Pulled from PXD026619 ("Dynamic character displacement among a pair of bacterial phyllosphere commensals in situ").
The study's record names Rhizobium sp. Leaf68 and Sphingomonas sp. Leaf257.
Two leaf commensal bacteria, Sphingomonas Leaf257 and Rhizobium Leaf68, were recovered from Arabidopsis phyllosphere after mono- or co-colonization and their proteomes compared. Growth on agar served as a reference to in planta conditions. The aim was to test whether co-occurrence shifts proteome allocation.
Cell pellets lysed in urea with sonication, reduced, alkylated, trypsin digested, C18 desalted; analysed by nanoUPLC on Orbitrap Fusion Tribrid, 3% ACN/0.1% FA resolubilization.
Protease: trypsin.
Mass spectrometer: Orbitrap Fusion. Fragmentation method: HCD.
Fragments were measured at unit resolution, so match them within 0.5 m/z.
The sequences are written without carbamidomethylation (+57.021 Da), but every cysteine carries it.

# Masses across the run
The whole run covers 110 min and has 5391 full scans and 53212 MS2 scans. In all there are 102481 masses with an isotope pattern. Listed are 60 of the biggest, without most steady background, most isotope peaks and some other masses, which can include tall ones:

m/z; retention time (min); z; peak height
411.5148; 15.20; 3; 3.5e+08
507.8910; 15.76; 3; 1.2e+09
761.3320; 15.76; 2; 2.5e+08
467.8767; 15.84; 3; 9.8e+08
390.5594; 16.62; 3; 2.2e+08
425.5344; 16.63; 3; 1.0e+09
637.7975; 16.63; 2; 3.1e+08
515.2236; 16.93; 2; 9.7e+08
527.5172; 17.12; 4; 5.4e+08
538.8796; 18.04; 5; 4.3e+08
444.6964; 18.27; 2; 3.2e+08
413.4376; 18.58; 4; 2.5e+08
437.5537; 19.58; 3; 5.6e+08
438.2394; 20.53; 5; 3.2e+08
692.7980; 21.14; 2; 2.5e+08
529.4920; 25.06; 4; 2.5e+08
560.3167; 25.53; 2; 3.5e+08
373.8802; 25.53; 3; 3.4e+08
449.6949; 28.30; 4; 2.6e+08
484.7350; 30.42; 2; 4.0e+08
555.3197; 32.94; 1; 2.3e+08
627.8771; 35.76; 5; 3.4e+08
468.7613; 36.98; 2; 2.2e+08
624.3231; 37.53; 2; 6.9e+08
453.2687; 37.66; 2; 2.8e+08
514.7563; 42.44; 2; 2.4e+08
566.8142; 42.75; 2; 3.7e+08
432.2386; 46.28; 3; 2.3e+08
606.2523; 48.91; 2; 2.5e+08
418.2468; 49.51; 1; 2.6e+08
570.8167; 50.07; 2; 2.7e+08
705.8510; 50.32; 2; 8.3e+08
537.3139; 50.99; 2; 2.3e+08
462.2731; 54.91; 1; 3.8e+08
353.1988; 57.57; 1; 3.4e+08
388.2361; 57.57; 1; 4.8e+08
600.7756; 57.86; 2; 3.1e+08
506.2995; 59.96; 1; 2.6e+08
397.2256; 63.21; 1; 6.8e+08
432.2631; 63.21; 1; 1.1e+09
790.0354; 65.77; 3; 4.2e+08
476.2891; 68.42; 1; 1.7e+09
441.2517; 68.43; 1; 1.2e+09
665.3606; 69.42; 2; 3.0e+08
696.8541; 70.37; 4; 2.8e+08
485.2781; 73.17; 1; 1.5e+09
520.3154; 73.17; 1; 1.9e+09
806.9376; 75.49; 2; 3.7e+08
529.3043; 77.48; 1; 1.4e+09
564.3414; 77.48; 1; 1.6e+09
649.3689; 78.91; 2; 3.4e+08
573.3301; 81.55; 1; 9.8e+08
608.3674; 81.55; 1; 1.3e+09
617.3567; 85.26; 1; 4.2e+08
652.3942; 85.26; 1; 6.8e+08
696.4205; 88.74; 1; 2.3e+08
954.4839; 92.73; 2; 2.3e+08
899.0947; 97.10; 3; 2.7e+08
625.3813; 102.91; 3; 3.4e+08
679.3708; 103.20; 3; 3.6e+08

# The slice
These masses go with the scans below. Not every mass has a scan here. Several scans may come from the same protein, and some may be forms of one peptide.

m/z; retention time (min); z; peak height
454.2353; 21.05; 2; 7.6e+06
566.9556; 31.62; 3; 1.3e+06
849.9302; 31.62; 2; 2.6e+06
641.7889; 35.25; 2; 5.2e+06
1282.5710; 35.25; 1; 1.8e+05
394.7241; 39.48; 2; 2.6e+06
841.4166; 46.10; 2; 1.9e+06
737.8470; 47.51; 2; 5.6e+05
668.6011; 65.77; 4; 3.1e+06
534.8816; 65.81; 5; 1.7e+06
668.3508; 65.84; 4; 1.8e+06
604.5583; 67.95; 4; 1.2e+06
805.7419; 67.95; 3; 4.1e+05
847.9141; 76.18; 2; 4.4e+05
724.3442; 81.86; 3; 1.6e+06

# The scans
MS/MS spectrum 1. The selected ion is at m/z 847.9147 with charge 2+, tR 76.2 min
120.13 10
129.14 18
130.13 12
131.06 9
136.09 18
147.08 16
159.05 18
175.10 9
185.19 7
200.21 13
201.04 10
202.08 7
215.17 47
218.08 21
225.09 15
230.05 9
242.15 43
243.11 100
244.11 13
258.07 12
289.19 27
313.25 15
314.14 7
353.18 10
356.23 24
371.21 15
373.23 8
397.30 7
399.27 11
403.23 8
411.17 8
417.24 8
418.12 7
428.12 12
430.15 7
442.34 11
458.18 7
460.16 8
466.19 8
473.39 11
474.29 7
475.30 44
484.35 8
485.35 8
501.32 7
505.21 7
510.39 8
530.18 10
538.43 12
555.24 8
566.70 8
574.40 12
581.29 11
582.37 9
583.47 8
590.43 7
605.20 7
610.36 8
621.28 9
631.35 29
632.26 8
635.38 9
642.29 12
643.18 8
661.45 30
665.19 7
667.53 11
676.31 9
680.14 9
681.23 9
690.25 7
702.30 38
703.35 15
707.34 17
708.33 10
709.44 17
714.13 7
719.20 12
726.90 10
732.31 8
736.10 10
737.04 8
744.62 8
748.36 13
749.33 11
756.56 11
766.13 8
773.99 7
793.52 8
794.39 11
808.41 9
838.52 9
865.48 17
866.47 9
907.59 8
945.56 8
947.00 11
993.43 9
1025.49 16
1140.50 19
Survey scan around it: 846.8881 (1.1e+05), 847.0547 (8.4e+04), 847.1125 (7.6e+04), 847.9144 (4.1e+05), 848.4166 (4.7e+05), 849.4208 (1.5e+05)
Ion assignments: [(129.14, "y1-H2O"), (136.09, "immonium Y"), (147.08, "y1"), (159.05, "immonium W"), (215.17, "a2"), (218.08, "y2"), (225.09, "b2-H2O"), (243.11, "b2"), (289.19, "y3"), (356.23, "b3"), (458.18, "y4-NH3"), (466.19, "b4-H2O"), (475.30, "y4"), (484.35, "b4"), (555.24, "b5"), (574.40, "y5"), (631.35, "y6"), (632.26, "y6 isotope"), (642.29, "a6"), (661.45, "y12-H2O++"), (702.30, "y7"), (703.35, "y7 isotope"), (726.90, "y13++"), (865.48, "y8"), (866.47, "y8 isotope"), (993.43, "b8"), (1025.49, "y9"), (1140.50, "y10")]
Sequence: LELQADCYAGVWAAK
How sure: confident, 99%
Source protein: Neutral zinc metallopeptidase (N4G62_07680, A0ABU5LQB0, Sphingomonas sanguinis)

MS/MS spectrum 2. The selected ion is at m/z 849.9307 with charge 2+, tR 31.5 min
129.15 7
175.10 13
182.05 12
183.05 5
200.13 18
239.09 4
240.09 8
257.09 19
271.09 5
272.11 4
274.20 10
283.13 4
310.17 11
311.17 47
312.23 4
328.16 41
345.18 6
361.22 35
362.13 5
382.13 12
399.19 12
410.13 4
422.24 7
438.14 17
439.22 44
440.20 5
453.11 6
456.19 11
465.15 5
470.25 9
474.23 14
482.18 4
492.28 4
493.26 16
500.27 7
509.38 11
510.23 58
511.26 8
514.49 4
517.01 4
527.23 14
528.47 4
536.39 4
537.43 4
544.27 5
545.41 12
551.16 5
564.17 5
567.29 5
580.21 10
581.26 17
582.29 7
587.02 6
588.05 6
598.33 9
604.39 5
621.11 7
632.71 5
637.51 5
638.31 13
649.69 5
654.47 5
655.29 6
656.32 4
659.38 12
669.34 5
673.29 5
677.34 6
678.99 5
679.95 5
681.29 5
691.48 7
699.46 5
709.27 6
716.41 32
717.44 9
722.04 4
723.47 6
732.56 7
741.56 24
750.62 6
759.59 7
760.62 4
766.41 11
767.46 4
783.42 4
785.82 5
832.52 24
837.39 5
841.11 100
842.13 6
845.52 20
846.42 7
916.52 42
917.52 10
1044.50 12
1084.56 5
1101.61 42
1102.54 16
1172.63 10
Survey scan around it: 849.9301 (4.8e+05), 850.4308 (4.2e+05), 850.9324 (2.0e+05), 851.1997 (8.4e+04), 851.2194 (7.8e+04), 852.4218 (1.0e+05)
Ion assignments: [(175.10, "y1"), (182.05, "b2-H2O"), (200.13, "b2"), (257.09, "y2-NH3"), (274.20, "y2"), (310.17, "b3-H2O"), (311.17, "b3-NH3"), (328.16, "b3"), (361.22, "y3"), (362.13, "y3 isotope"), (438.14, "b4-H2O"), (439.22, "b4-NH3"), (440.20, "b4-NH3 isotope"), (456.19, "b4"), (474.23, "y4"), (509.38, "b5-H2O"), (510.23, "b5-NH3"), (511.26, "b5-NH3 isotope"), (527.23, "b5"), (545.41, "y5"), (580.21, "b6-H2O"), (581.26, "b6-NH3"), (582.29, "b6-NH3 isotope"), (598.33, "b6"), (638.31, "b7-NH3"), (655.29, "b7"), (659.38, "y6"), (699.46, "y7-NH3"), (716.41, "y7"), (717.44, "y7 isotope"), (741.56, "y15-H2O++"), (766.41, "b8-NH3"), (767.46, "b8-NH3 isotope"), (783.42, "b8"), (837.39, "b9-NH3"), (841.11, "precursor-H2O++"), (845.52, "y8"), (846.42, "y8 isotope"), (916.52, "y9"), (917.52, "y9 isotope"), (1044.50, "y10"), (1084.56, "y11-NH3"), (1101.61, "y11"), (1102.54, "y11 isotope"), (1172.63, "y12")]
Sequence: QAQQAAGQAEGNALSVR
How sure: confident, 99%
Source protein: Neutral zinc metallopeptidase (N4G62_07680, A0ABU5LQB0, Sphingomonas sanguinis)

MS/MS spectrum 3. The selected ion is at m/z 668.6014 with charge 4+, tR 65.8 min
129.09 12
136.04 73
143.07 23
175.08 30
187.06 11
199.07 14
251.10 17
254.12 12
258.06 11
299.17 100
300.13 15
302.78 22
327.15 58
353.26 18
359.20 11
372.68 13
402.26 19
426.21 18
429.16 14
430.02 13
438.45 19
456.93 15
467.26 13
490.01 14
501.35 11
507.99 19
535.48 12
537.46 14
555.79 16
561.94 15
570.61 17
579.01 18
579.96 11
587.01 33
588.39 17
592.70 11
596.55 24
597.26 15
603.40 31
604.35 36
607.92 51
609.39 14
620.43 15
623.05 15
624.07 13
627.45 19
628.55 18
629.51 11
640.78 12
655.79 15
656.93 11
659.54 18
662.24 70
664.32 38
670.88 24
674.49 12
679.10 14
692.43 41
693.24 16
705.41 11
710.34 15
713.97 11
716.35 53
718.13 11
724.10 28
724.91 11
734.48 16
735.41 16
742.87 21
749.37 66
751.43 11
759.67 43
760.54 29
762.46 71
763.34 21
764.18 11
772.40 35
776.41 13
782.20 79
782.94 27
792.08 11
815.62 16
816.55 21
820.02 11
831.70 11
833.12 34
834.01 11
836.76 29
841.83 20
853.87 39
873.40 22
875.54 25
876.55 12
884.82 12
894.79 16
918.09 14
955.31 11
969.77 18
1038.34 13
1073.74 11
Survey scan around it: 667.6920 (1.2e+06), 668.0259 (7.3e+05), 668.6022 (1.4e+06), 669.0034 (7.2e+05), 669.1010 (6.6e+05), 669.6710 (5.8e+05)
Ion assignments: [(136.04, "immonium Y"), (175.08, "y1"), (299.17, "a2"), (327.15, "b2"), (402.26, "y3"), (426.21, "b3"), (604.35, "y5"), (609.39, "y11++"), (670.88, "b11++"), (692.43, "y18+++"), (705.41, "y6"), (716.35, "y19+++"), (734.48, "y13++"), (749.37, "y20+++"), (762.46, "y7"), (763.34, "y7 isotope"), (782.20, "y21+++"), (831.70, "y15++"), (833.12, "b22+++ or b14-H2O++"), (841.83, "b14++"), (875.54, "y8"), (876.55, "y8 isotope"), (955.31, "b16++"), (969.77, "y17++"), (1038.34, "y18++"), (1073.74, "y19++")]
Sequence: YYVVAHEFGHHIQTLLGTSDKVR selected as M+1
How sure: confident, 99%
Source protein: Neutral zinc metallopeptidase (N4G62_07680, A0ABU5LQB0, Sphingomonas sanguinis)

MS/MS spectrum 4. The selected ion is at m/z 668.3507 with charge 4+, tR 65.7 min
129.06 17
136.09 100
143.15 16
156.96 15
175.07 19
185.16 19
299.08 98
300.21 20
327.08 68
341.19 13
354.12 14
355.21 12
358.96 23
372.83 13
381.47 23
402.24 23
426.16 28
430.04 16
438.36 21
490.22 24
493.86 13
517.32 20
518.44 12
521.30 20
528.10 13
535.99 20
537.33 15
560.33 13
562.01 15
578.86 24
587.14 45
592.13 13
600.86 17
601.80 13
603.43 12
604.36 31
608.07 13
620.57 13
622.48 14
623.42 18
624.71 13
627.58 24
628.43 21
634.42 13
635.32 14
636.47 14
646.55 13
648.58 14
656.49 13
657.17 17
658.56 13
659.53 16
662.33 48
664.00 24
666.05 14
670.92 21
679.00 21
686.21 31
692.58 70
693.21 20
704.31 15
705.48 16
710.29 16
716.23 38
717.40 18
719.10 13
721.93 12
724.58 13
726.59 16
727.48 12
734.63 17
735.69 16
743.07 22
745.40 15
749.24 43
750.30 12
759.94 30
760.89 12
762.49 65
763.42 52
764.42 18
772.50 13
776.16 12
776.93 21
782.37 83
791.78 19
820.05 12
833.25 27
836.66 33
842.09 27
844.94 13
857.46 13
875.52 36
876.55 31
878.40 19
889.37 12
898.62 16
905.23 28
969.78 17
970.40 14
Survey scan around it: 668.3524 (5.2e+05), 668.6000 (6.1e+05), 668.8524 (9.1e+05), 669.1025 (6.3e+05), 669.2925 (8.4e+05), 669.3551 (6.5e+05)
Ion assignments: [(136.09, "immonium Y"), (175.07, "y1"), (299.08, "a2"), (327.08, "b2"), (402.24, "y3"), (426.16, "b3"), (517.32, "y4"), (604.36, "y5"), (666.05, "y12++"), (670.92, "b11++"), (692.58, "y18+++"), (705.48, "y6"), (716.23, "y19+++"), (734.63, "y13++"), (749.24, "y20+++"), (762.49, "y7"), (782.37, "y21+++ or b13-H2O++"), (836.66, "y22+++"), (842.09, "b14++"), (875.52, "y8"), (898.62, "b15++"), (905.23, "y16++"), (969.78, "y17++")]
Sequence: YYVVAHEFGHHIQTLLGTSDKVR
How sure: confident, 99%
Source protein: Neutral zinc metallopeptidase (N4G62_07680, A0ABU5LQB0, Sphingomonas sanguinis)

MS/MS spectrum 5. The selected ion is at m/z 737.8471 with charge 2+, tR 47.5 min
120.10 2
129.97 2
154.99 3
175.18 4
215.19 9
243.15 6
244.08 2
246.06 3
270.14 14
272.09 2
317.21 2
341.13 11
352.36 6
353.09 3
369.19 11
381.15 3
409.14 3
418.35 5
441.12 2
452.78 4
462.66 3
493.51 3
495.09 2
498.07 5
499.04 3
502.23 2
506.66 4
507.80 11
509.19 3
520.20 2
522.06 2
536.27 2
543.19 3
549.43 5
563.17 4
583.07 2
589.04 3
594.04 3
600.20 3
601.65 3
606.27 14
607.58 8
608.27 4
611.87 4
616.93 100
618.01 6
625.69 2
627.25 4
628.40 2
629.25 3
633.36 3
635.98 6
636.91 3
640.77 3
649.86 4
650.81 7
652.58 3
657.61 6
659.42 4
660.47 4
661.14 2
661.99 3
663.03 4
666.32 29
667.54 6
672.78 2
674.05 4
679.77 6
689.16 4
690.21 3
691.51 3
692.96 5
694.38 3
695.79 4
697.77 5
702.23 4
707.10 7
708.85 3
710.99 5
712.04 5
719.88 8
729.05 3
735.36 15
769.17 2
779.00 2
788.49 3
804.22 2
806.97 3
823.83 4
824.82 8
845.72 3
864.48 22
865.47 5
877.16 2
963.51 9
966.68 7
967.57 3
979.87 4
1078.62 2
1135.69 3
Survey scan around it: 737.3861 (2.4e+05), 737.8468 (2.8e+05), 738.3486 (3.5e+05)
Ion assignments: [(175.18, "y1"), (215.19, "a2"), (243.15, "b2"), (317.21, "y3"), (369.19, "a4"), (418.35, "y4"), (549.43, "y5"), (606.27, "y6"), (616.93, "y12++"), (735.36, "y7"), (864.48, "y8"), (865.47, "y8 isotope"), (963.51, "y9")]
Sequence: LEPGDVEEGMTAAR
How sure: confident, 99%
Source protein: Neutral zinc metallopeptidase (N4G62_07680, A0ABU5LQB0, Sphingomonas sanguinis)

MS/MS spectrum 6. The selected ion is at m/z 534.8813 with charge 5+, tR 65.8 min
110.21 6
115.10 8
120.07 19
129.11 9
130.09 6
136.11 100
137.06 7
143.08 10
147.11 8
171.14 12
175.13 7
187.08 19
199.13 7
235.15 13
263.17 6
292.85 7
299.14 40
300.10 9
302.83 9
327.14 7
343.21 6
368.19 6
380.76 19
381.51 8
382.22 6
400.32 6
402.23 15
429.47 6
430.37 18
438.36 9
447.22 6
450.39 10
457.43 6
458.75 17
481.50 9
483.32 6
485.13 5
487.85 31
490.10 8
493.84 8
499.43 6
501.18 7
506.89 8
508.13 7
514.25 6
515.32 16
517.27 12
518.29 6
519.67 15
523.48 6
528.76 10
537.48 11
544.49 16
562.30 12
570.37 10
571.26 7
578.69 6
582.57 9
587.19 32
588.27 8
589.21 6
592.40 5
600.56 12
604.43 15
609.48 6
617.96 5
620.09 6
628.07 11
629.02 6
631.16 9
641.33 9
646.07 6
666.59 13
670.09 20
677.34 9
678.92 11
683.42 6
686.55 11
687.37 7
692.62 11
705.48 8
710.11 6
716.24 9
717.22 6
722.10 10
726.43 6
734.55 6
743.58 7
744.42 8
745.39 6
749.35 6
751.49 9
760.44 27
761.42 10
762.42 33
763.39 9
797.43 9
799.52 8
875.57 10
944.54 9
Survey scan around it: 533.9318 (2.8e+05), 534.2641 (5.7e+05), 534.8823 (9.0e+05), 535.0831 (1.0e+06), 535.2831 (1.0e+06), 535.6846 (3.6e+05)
Same neutral mass as scan 4, in a different charge state and at about the same time. The peaks in common include scan 4's y1, y3, y4, y5, y7, y8, y13++ and y18+++.
Ion assignments: [(120.07, "immonium F"), (136.11, "immonium Y"), (175.13, "y1"), (299.14, "a2"), (302.83, "y5++"), (327.14, "b2"), (402.23, "y3"), (438.36, "y8++ or y12-H2O+++"), (490.10, "y13+++"), (517.27, "y4"), (604.43, "y5"), (609.48, "y11++"), (692.62, "y18+++"), (734.55, "y13++"), (744.42, "y7-H2O"), (762.42, "y7"), (763.39, "y7 isotope"), (875.57, "y8")]
Sequence: YYVVAHEFGHHIQTLLGTSDKVR
How sure: confident, 99%
Source protein: Neutral zinc metallopeptidase (N4G62_07680, A0ABU5LQB0, Sphingomonas sanguinis)

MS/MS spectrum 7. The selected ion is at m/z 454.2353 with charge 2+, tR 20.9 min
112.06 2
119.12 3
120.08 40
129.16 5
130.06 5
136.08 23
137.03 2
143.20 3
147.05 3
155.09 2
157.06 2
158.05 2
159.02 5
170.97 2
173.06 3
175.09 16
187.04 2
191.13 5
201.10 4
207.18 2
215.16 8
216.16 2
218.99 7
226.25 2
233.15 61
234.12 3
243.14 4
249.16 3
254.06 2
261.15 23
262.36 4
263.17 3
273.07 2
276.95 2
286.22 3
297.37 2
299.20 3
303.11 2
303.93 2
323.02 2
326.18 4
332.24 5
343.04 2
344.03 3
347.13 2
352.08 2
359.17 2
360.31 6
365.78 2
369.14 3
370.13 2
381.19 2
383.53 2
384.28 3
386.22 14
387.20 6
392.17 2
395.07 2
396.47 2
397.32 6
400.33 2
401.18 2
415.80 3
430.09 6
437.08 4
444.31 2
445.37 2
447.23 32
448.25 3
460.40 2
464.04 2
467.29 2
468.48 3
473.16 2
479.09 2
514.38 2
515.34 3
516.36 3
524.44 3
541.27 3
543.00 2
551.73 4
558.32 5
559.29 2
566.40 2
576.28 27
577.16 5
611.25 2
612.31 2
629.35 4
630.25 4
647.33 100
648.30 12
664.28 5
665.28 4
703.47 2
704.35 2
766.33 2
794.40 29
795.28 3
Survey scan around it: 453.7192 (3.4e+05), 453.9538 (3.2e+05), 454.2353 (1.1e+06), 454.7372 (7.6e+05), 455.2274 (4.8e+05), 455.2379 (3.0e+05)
Ion assignments: [(120.08, "immonium F"), (175.09, "y1"), (215.16, "y4-H2O++"), (233.15, "a2"), (243.14, "b2-H2O"), (261.15, "b2"), (332.24, "b3"), (360.31, "y3"), (447.23, "y4"), (448.25, "y4 isotope"), (558.32, "y5-H2O"), (576.28, "y5"), (577.16, "y5 isotope"), (629.35, "y6-H2O"), (630.25, "y6-NH3"), (647.33, "y6"), (648.30, "y6 isotope"), (794.40, "y7"), (795.28, "y7 isotope")]
Sequence: IFAESGQR
How sure: confident, 99%
Source protein: Neutral zinc metallopeptidase (N4G62_07680, A0ABU5LQB0, Sphingomonas sanguinis)

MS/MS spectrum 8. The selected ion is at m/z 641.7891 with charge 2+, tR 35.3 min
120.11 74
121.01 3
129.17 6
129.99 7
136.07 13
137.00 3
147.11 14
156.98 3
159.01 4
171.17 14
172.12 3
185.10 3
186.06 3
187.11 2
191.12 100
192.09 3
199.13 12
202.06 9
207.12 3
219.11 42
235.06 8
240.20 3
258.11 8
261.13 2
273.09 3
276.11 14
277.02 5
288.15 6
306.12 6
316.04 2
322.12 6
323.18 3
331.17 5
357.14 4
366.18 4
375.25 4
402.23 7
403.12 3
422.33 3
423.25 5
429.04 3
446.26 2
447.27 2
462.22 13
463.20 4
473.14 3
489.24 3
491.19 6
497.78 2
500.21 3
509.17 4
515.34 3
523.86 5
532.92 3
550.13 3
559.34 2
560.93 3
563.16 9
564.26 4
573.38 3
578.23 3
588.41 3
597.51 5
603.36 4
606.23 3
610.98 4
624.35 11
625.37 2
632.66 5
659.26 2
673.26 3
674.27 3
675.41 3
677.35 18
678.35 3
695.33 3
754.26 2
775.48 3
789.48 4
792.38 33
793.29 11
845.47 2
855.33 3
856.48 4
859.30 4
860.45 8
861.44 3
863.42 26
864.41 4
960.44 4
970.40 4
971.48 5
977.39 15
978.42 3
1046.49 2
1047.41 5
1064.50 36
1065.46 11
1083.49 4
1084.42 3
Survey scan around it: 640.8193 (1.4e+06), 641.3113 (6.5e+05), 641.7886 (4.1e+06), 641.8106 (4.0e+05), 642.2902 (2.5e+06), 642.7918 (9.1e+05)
Ion assignments: [(120.11, "immonium F"), (147.11, "y1"), (159.01, "immonium W"), (191.12, "a2"), (202.06, "b2-NH3"), (219.11, "b2"), (258.11, "y2-H2O"), (276.11, "y2"), (288.15, "b3-H2O"), (306.12, "b3"), (402.23, "b4-H2O"), (462.22, "y3"), (473.14, "b5-H2O"), (491.19, "b5"), (563.16, "y4"), (564.26, "y4 isotope"), (606.23, "b6"), (677.35, "y5"), (678.35, "y5 isotope"), (792.38, "y6"), (793.29, "y6 isotope"), (845.47, "y7-H2O"), (863.42, "y7"), (864.41, "y7 isotope"), (960.44, "y8-NH3"), (977.39, "y8"), (978.42, "y8 isotope"), (1046.49, "y9-H2O"), (1047.41, "y9-NH3"), (1064.50, "y9"), (1065.46, "y9 isotope")]
Sequence: AFSNADNTWEK
How sure: confident, 99%
Source protein: Neutral zinc metallopeptidase (N4G62_07680, A0ABU5LQB0, Sphingomonas sanguinis)

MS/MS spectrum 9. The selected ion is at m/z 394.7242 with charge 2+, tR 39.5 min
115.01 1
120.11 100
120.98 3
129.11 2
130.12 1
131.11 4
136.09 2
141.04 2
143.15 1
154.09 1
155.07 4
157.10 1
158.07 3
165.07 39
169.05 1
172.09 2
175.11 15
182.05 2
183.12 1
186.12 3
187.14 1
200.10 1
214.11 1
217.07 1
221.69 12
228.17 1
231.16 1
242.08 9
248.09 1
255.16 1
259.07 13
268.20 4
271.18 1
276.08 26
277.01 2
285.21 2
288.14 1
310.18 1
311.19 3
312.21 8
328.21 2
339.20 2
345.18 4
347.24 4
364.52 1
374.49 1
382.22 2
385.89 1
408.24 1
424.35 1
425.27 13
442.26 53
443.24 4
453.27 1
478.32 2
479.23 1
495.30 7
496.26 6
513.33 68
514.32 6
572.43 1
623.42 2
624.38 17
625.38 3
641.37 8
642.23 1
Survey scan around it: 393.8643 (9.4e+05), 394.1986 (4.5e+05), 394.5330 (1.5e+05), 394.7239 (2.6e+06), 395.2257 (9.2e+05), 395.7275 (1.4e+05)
Ion assignments: [(158.07, "y1-NH3"), (175.11, "y1"), (221.69, "y4++"), (259.07, "b2-NH3"), (276.08, "b2"), (345.18, "y3"), (347.24, "b3"), (425.27, "y4-NH3"), (442.26, "y4"), (443.24, "y4 isotope"), (495.30, "y5-H2O"), (513.33, "y5"), (514.32, "y5 isotope"), (624.38, "y6-NH3"), (625.38, "y6-NH3 isotope"), (641.37, "y6"), (642.23, "y6 isotope")]
Sequence: FQAPGLR
How sure: confident, 99%
Source protein: Neutral zinc metallopeptidase (N4G62_07680, A0ABU5LQB0, Sphingomonas sanguinis)

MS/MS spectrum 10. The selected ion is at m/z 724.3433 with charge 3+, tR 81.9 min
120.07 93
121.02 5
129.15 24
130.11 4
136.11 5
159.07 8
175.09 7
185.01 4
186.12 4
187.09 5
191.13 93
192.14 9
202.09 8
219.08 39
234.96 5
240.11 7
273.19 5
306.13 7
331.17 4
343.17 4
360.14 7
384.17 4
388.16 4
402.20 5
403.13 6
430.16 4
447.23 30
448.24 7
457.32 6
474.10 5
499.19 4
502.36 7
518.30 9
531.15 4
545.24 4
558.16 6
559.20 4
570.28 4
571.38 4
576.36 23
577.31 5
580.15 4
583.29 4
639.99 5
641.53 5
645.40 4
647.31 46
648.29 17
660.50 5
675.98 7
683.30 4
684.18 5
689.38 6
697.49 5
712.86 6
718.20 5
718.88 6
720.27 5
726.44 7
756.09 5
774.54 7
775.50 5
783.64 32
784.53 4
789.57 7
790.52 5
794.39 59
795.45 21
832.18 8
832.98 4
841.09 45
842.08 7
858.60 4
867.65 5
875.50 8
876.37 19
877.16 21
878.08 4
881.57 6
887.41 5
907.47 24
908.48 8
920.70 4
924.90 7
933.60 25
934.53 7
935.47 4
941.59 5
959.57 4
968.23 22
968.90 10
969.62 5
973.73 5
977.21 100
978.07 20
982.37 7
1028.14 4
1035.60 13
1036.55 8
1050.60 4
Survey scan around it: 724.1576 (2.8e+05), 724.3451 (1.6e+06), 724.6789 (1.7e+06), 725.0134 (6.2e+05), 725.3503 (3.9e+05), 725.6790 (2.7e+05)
Compared with scan 8, the neutral mass is about 888.44 Da heavier. Shared peaks include that scan's b2 and b3. Shifted by that mass: that scan's y1 to 1035.60 (y9 here).
Ion assignments: [(120.07, "immonium F"), (159.07, "immonium W"), (175.09, "y1"), (191.13, "a2"), (219.08, "b2"), (306.13, "b3"), (360.14, "y3"), (402.20, "b4-H2O"), (403.13, "b4-NH3"), (447.23, "y4"), (448.24, "y4 isotope"), (518.30, "y9++"), (576.36, "y5"), (577.31, "y5 isotope"), (647.31, "y6"), (648.29, "y6 isotope"), (689.38, "b12++"), (720.27, "b7"), (726.44, "y12++"), (783.64, "y13++"), (794.39, "y7"), (795.45, "y7 isotope"), (841.09, "y14++"), (876.37, "y15++"), (907.47, "y8"), (908.48, "y8 isotope"), (933.60, "y16++"), (977.21, "y17++"), (1035.60, "y9"), (1036.55, "y9 isotope"), (1050.60, "y18++")]
Sequence: AFSNADNTWEKIFAESGQR
How sure: confident, 99%
Source protein: Neutral zinc metallopeptidase (N4G62_07680, A0ABU5LQB0, Sphingomonas sanguinis)

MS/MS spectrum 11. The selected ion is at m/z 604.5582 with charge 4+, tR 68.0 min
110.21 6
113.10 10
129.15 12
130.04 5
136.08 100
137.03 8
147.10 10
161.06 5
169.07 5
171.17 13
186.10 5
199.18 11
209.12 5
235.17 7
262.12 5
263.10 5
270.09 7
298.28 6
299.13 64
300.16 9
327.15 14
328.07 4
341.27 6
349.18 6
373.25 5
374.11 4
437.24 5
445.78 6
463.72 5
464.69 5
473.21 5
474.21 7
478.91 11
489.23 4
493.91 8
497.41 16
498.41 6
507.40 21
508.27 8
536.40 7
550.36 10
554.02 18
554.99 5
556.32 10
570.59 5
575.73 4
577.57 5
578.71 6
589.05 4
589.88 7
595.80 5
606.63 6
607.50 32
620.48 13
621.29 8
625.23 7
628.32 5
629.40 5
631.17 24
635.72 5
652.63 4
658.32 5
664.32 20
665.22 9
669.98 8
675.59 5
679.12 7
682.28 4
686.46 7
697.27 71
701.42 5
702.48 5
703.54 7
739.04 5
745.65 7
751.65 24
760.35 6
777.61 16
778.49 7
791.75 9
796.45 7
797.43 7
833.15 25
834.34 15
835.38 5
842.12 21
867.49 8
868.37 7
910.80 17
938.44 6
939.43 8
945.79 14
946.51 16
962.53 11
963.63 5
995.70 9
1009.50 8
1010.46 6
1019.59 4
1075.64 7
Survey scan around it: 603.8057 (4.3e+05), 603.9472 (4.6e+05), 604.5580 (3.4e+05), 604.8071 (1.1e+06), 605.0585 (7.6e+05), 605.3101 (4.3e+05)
Relative to scan 6, this peptide measures about 255.17 Da lighter. The peaks in common include that scan's b2. Shifted by that mass: that scan's y3 to 147.10 (y1 here), y4 to 262.12 (y2 here), y5 to 349.18 (y3 here), y7 to 507.40 (y5 here), y8 to 620.48 (y6 here).
Ion assignments: [(110.21, "immonium H"), (129.15, "y1-H2O"), (136.08, "immonium Y"), (147.10, "y1"), (262.12, "y2"), (299.13, "a2"), (327.15, "b2"), (349.18, "y3"), (489.23, "y5-H2O"), (507.40, "y5"), (508.27, "y5 isotope"), (620.48, "y6"), (631.17, "y17+++ or b16-H2O+++"), (664.32, "y18+++"), (697.27, "y19+++"), (777.61, "y14++"), (791.75, "b13++"), (833.15, "b14-H2O++ or y15-H2O++"), (842.12, "y15++ or b14++"), (910.80, "y16++"), (962.53, "y9"), (963.63, "y9 isotope"), (995.70, "y18++"), (1009.50, "b8"), (1010.46, "b8 isotope"), (1075.64, "y10")]
Sequence: YYVVAHEFGHHIQTLLGTSDK
How sure: confident, 99%
Source protein: Neutral zinc metallopeptidase (N4G62_07680, A0ABU5LQB0, Sphingomonas sanguinis)

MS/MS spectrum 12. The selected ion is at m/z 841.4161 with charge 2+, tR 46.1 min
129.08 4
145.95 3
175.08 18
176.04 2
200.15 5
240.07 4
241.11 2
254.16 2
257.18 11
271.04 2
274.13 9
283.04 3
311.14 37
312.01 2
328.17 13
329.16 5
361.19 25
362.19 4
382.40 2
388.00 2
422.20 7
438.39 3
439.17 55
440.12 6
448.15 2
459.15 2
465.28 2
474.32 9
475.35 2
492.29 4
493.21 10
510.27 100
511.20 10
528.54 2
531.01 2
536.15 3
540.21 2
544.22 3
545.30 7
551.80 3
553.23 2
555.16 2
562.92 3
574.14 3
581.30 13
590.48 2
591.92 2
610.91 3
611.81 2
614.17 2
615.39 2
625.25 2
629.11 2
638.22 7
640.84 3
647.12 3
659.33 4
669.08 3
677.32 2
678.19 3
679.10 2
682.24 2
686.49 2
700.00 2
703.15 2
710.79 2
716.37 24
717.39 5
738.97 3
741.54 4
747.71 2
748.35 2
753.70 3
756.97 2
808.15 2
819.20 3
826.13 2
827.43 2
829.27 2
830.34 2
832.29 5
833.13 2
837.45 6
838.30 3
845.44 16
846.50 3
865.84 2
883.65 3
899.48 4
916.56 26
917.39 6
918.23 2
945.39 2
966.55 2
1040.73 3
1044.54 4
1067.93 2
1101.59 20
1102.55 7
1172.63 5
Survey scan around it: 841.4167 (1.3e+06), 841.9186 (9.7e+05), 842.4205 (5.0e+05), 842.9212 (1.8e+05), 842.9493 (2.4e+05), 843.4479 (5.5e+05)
Against scan 2, this peptide measures about 17.03 Da lighter. Shared peaks include that scan's y5, y6, y7, y8, y9, y10, y11 and y12. Shifted by that mass: that scan's b3 to 311.14, b4 to 439.17, b5 to 510.27, b6 to 581.30, b7 to 638.22.
Ion assignments: [(175.08, "y1"), (257.18, "y2-NH3"), (274.13, "y2"), (311.14, "b3"), (361.19, "y3"), (362.19, "y3 isotope"), (422.20, "b4-NH3"), (439.17, "b4"), (440.12, "b4 isotope"), (474.32, "y4"), (475.35, "y4 isotope"), (492.29, "b5-H2O"), (493.21, "b5-NH3"), (510.27, "b5"), (511.20, "b5 isotope"), (545.30, "y5"), (581.30, "b6"), (638.22, "b7"), (659.33, "y6"), (716.37, "y7"), (717.39, "y7 isotope"), (827.43, "y8-H2O"), (837.45, "b9"), (838.30, "b9 isotope"), (845.44, "y8"), (846.50, "y8 isotope"), (899.48, "y9-NH3"), (916.56, "y9"), (917.39, "y9 isotope"), (1044.54, "y10"), (1101.59, "y11"), (1102.55, "y11 isotope"), (1172.63, "y12")]
Sequence: [-17.0265]-QAQQAAGQAEGNALSVR
How sure: confident, 99%
Source protein: Neutral zinc metallopeptidase (N4G62_07680, A0ABU5LQB0, Sphingomonas sanguinis)

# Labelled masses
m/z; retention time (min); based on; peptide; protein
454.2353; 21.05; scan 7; IFAESGQR; Neutral zinc metallopeptidase (A0ABU5LQB0)
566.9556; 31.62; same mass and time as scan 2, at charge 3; QAQQAAGQAEGNALSVR; Neutral zinc metallopeptidase (A0ABU5LQB0)
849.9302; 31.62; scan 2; QAQQAAGQAEGNALSVR; Neutral zinc metallopeptidase (A0ABU5LQB0)
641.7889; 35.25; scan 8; AFSNADNTWEK; Neutral zinc metallopeptidase (A0ABU5LQB0)
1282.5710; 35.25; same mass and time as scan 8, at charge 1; AFSNADNTWEK; Neutral zinc metallopeptidase (A0ABU5LQB0)
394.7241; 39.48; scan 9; FQAPGLR; Neutral zinc metallopeptidase (A0ABU5LQB0)
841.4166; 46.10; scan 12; [-17.0265]-QAQQAAGQAEGNALSVR; Neutral zinc metallopeptidase (A0ABU5LQB0)
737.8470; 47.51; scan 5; LEPGDVEEGMTAAR; Neutral zinc metallopeptidase (A0ABU5LQB0)
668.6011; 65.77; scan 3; YYVVAHEFGHHIQTLLGTSDKVR selected as M+1; Neutral zinc metallopeptidase (A0ABU5LQB0)
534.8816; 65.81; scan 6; YYVVAHEFGHHIQTLLGTSDKVR; Neutral zinc metallopeptidase (A0ABU5LQB0)
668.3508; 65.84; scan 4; YYVVAHEFGHHIQTLLGTSDKVR; Neutral zinc metallopeptidase (A0ABU5LQB0)
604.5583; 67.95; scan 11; YYVVAHEFGHHIQTLLGTSDK; Neutral zinc metallopeptidase (A0ABU5LQB0)
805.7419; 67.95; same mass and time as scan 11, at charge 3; YYVVAHEFGHHIQTLLGTSDK; Neutral zinc metallopeptidase (A0ABU5LQB0)
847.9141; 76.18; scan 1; LELQADCYAGVWAAK; Neutral zinc metallopeptidase (A0ABU5LQB0)
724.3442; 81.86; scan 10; AFSNADNTWEKIFAESGQR; Neutral zinc metallopeptidase (A0ABU5LQB0)

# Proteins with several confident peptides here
- Scans 1, 2, 3, 4, 5, 6, 7, 8, 9, 10, 11 and 12: 9 peptides of Neutral zinc metallopeptidase (N4G62_07680, A0ABU5LQB0, Sphingomonas sanguinis). These scans cover residues 102-127, 181-235 and 240-253 of its 304 residues.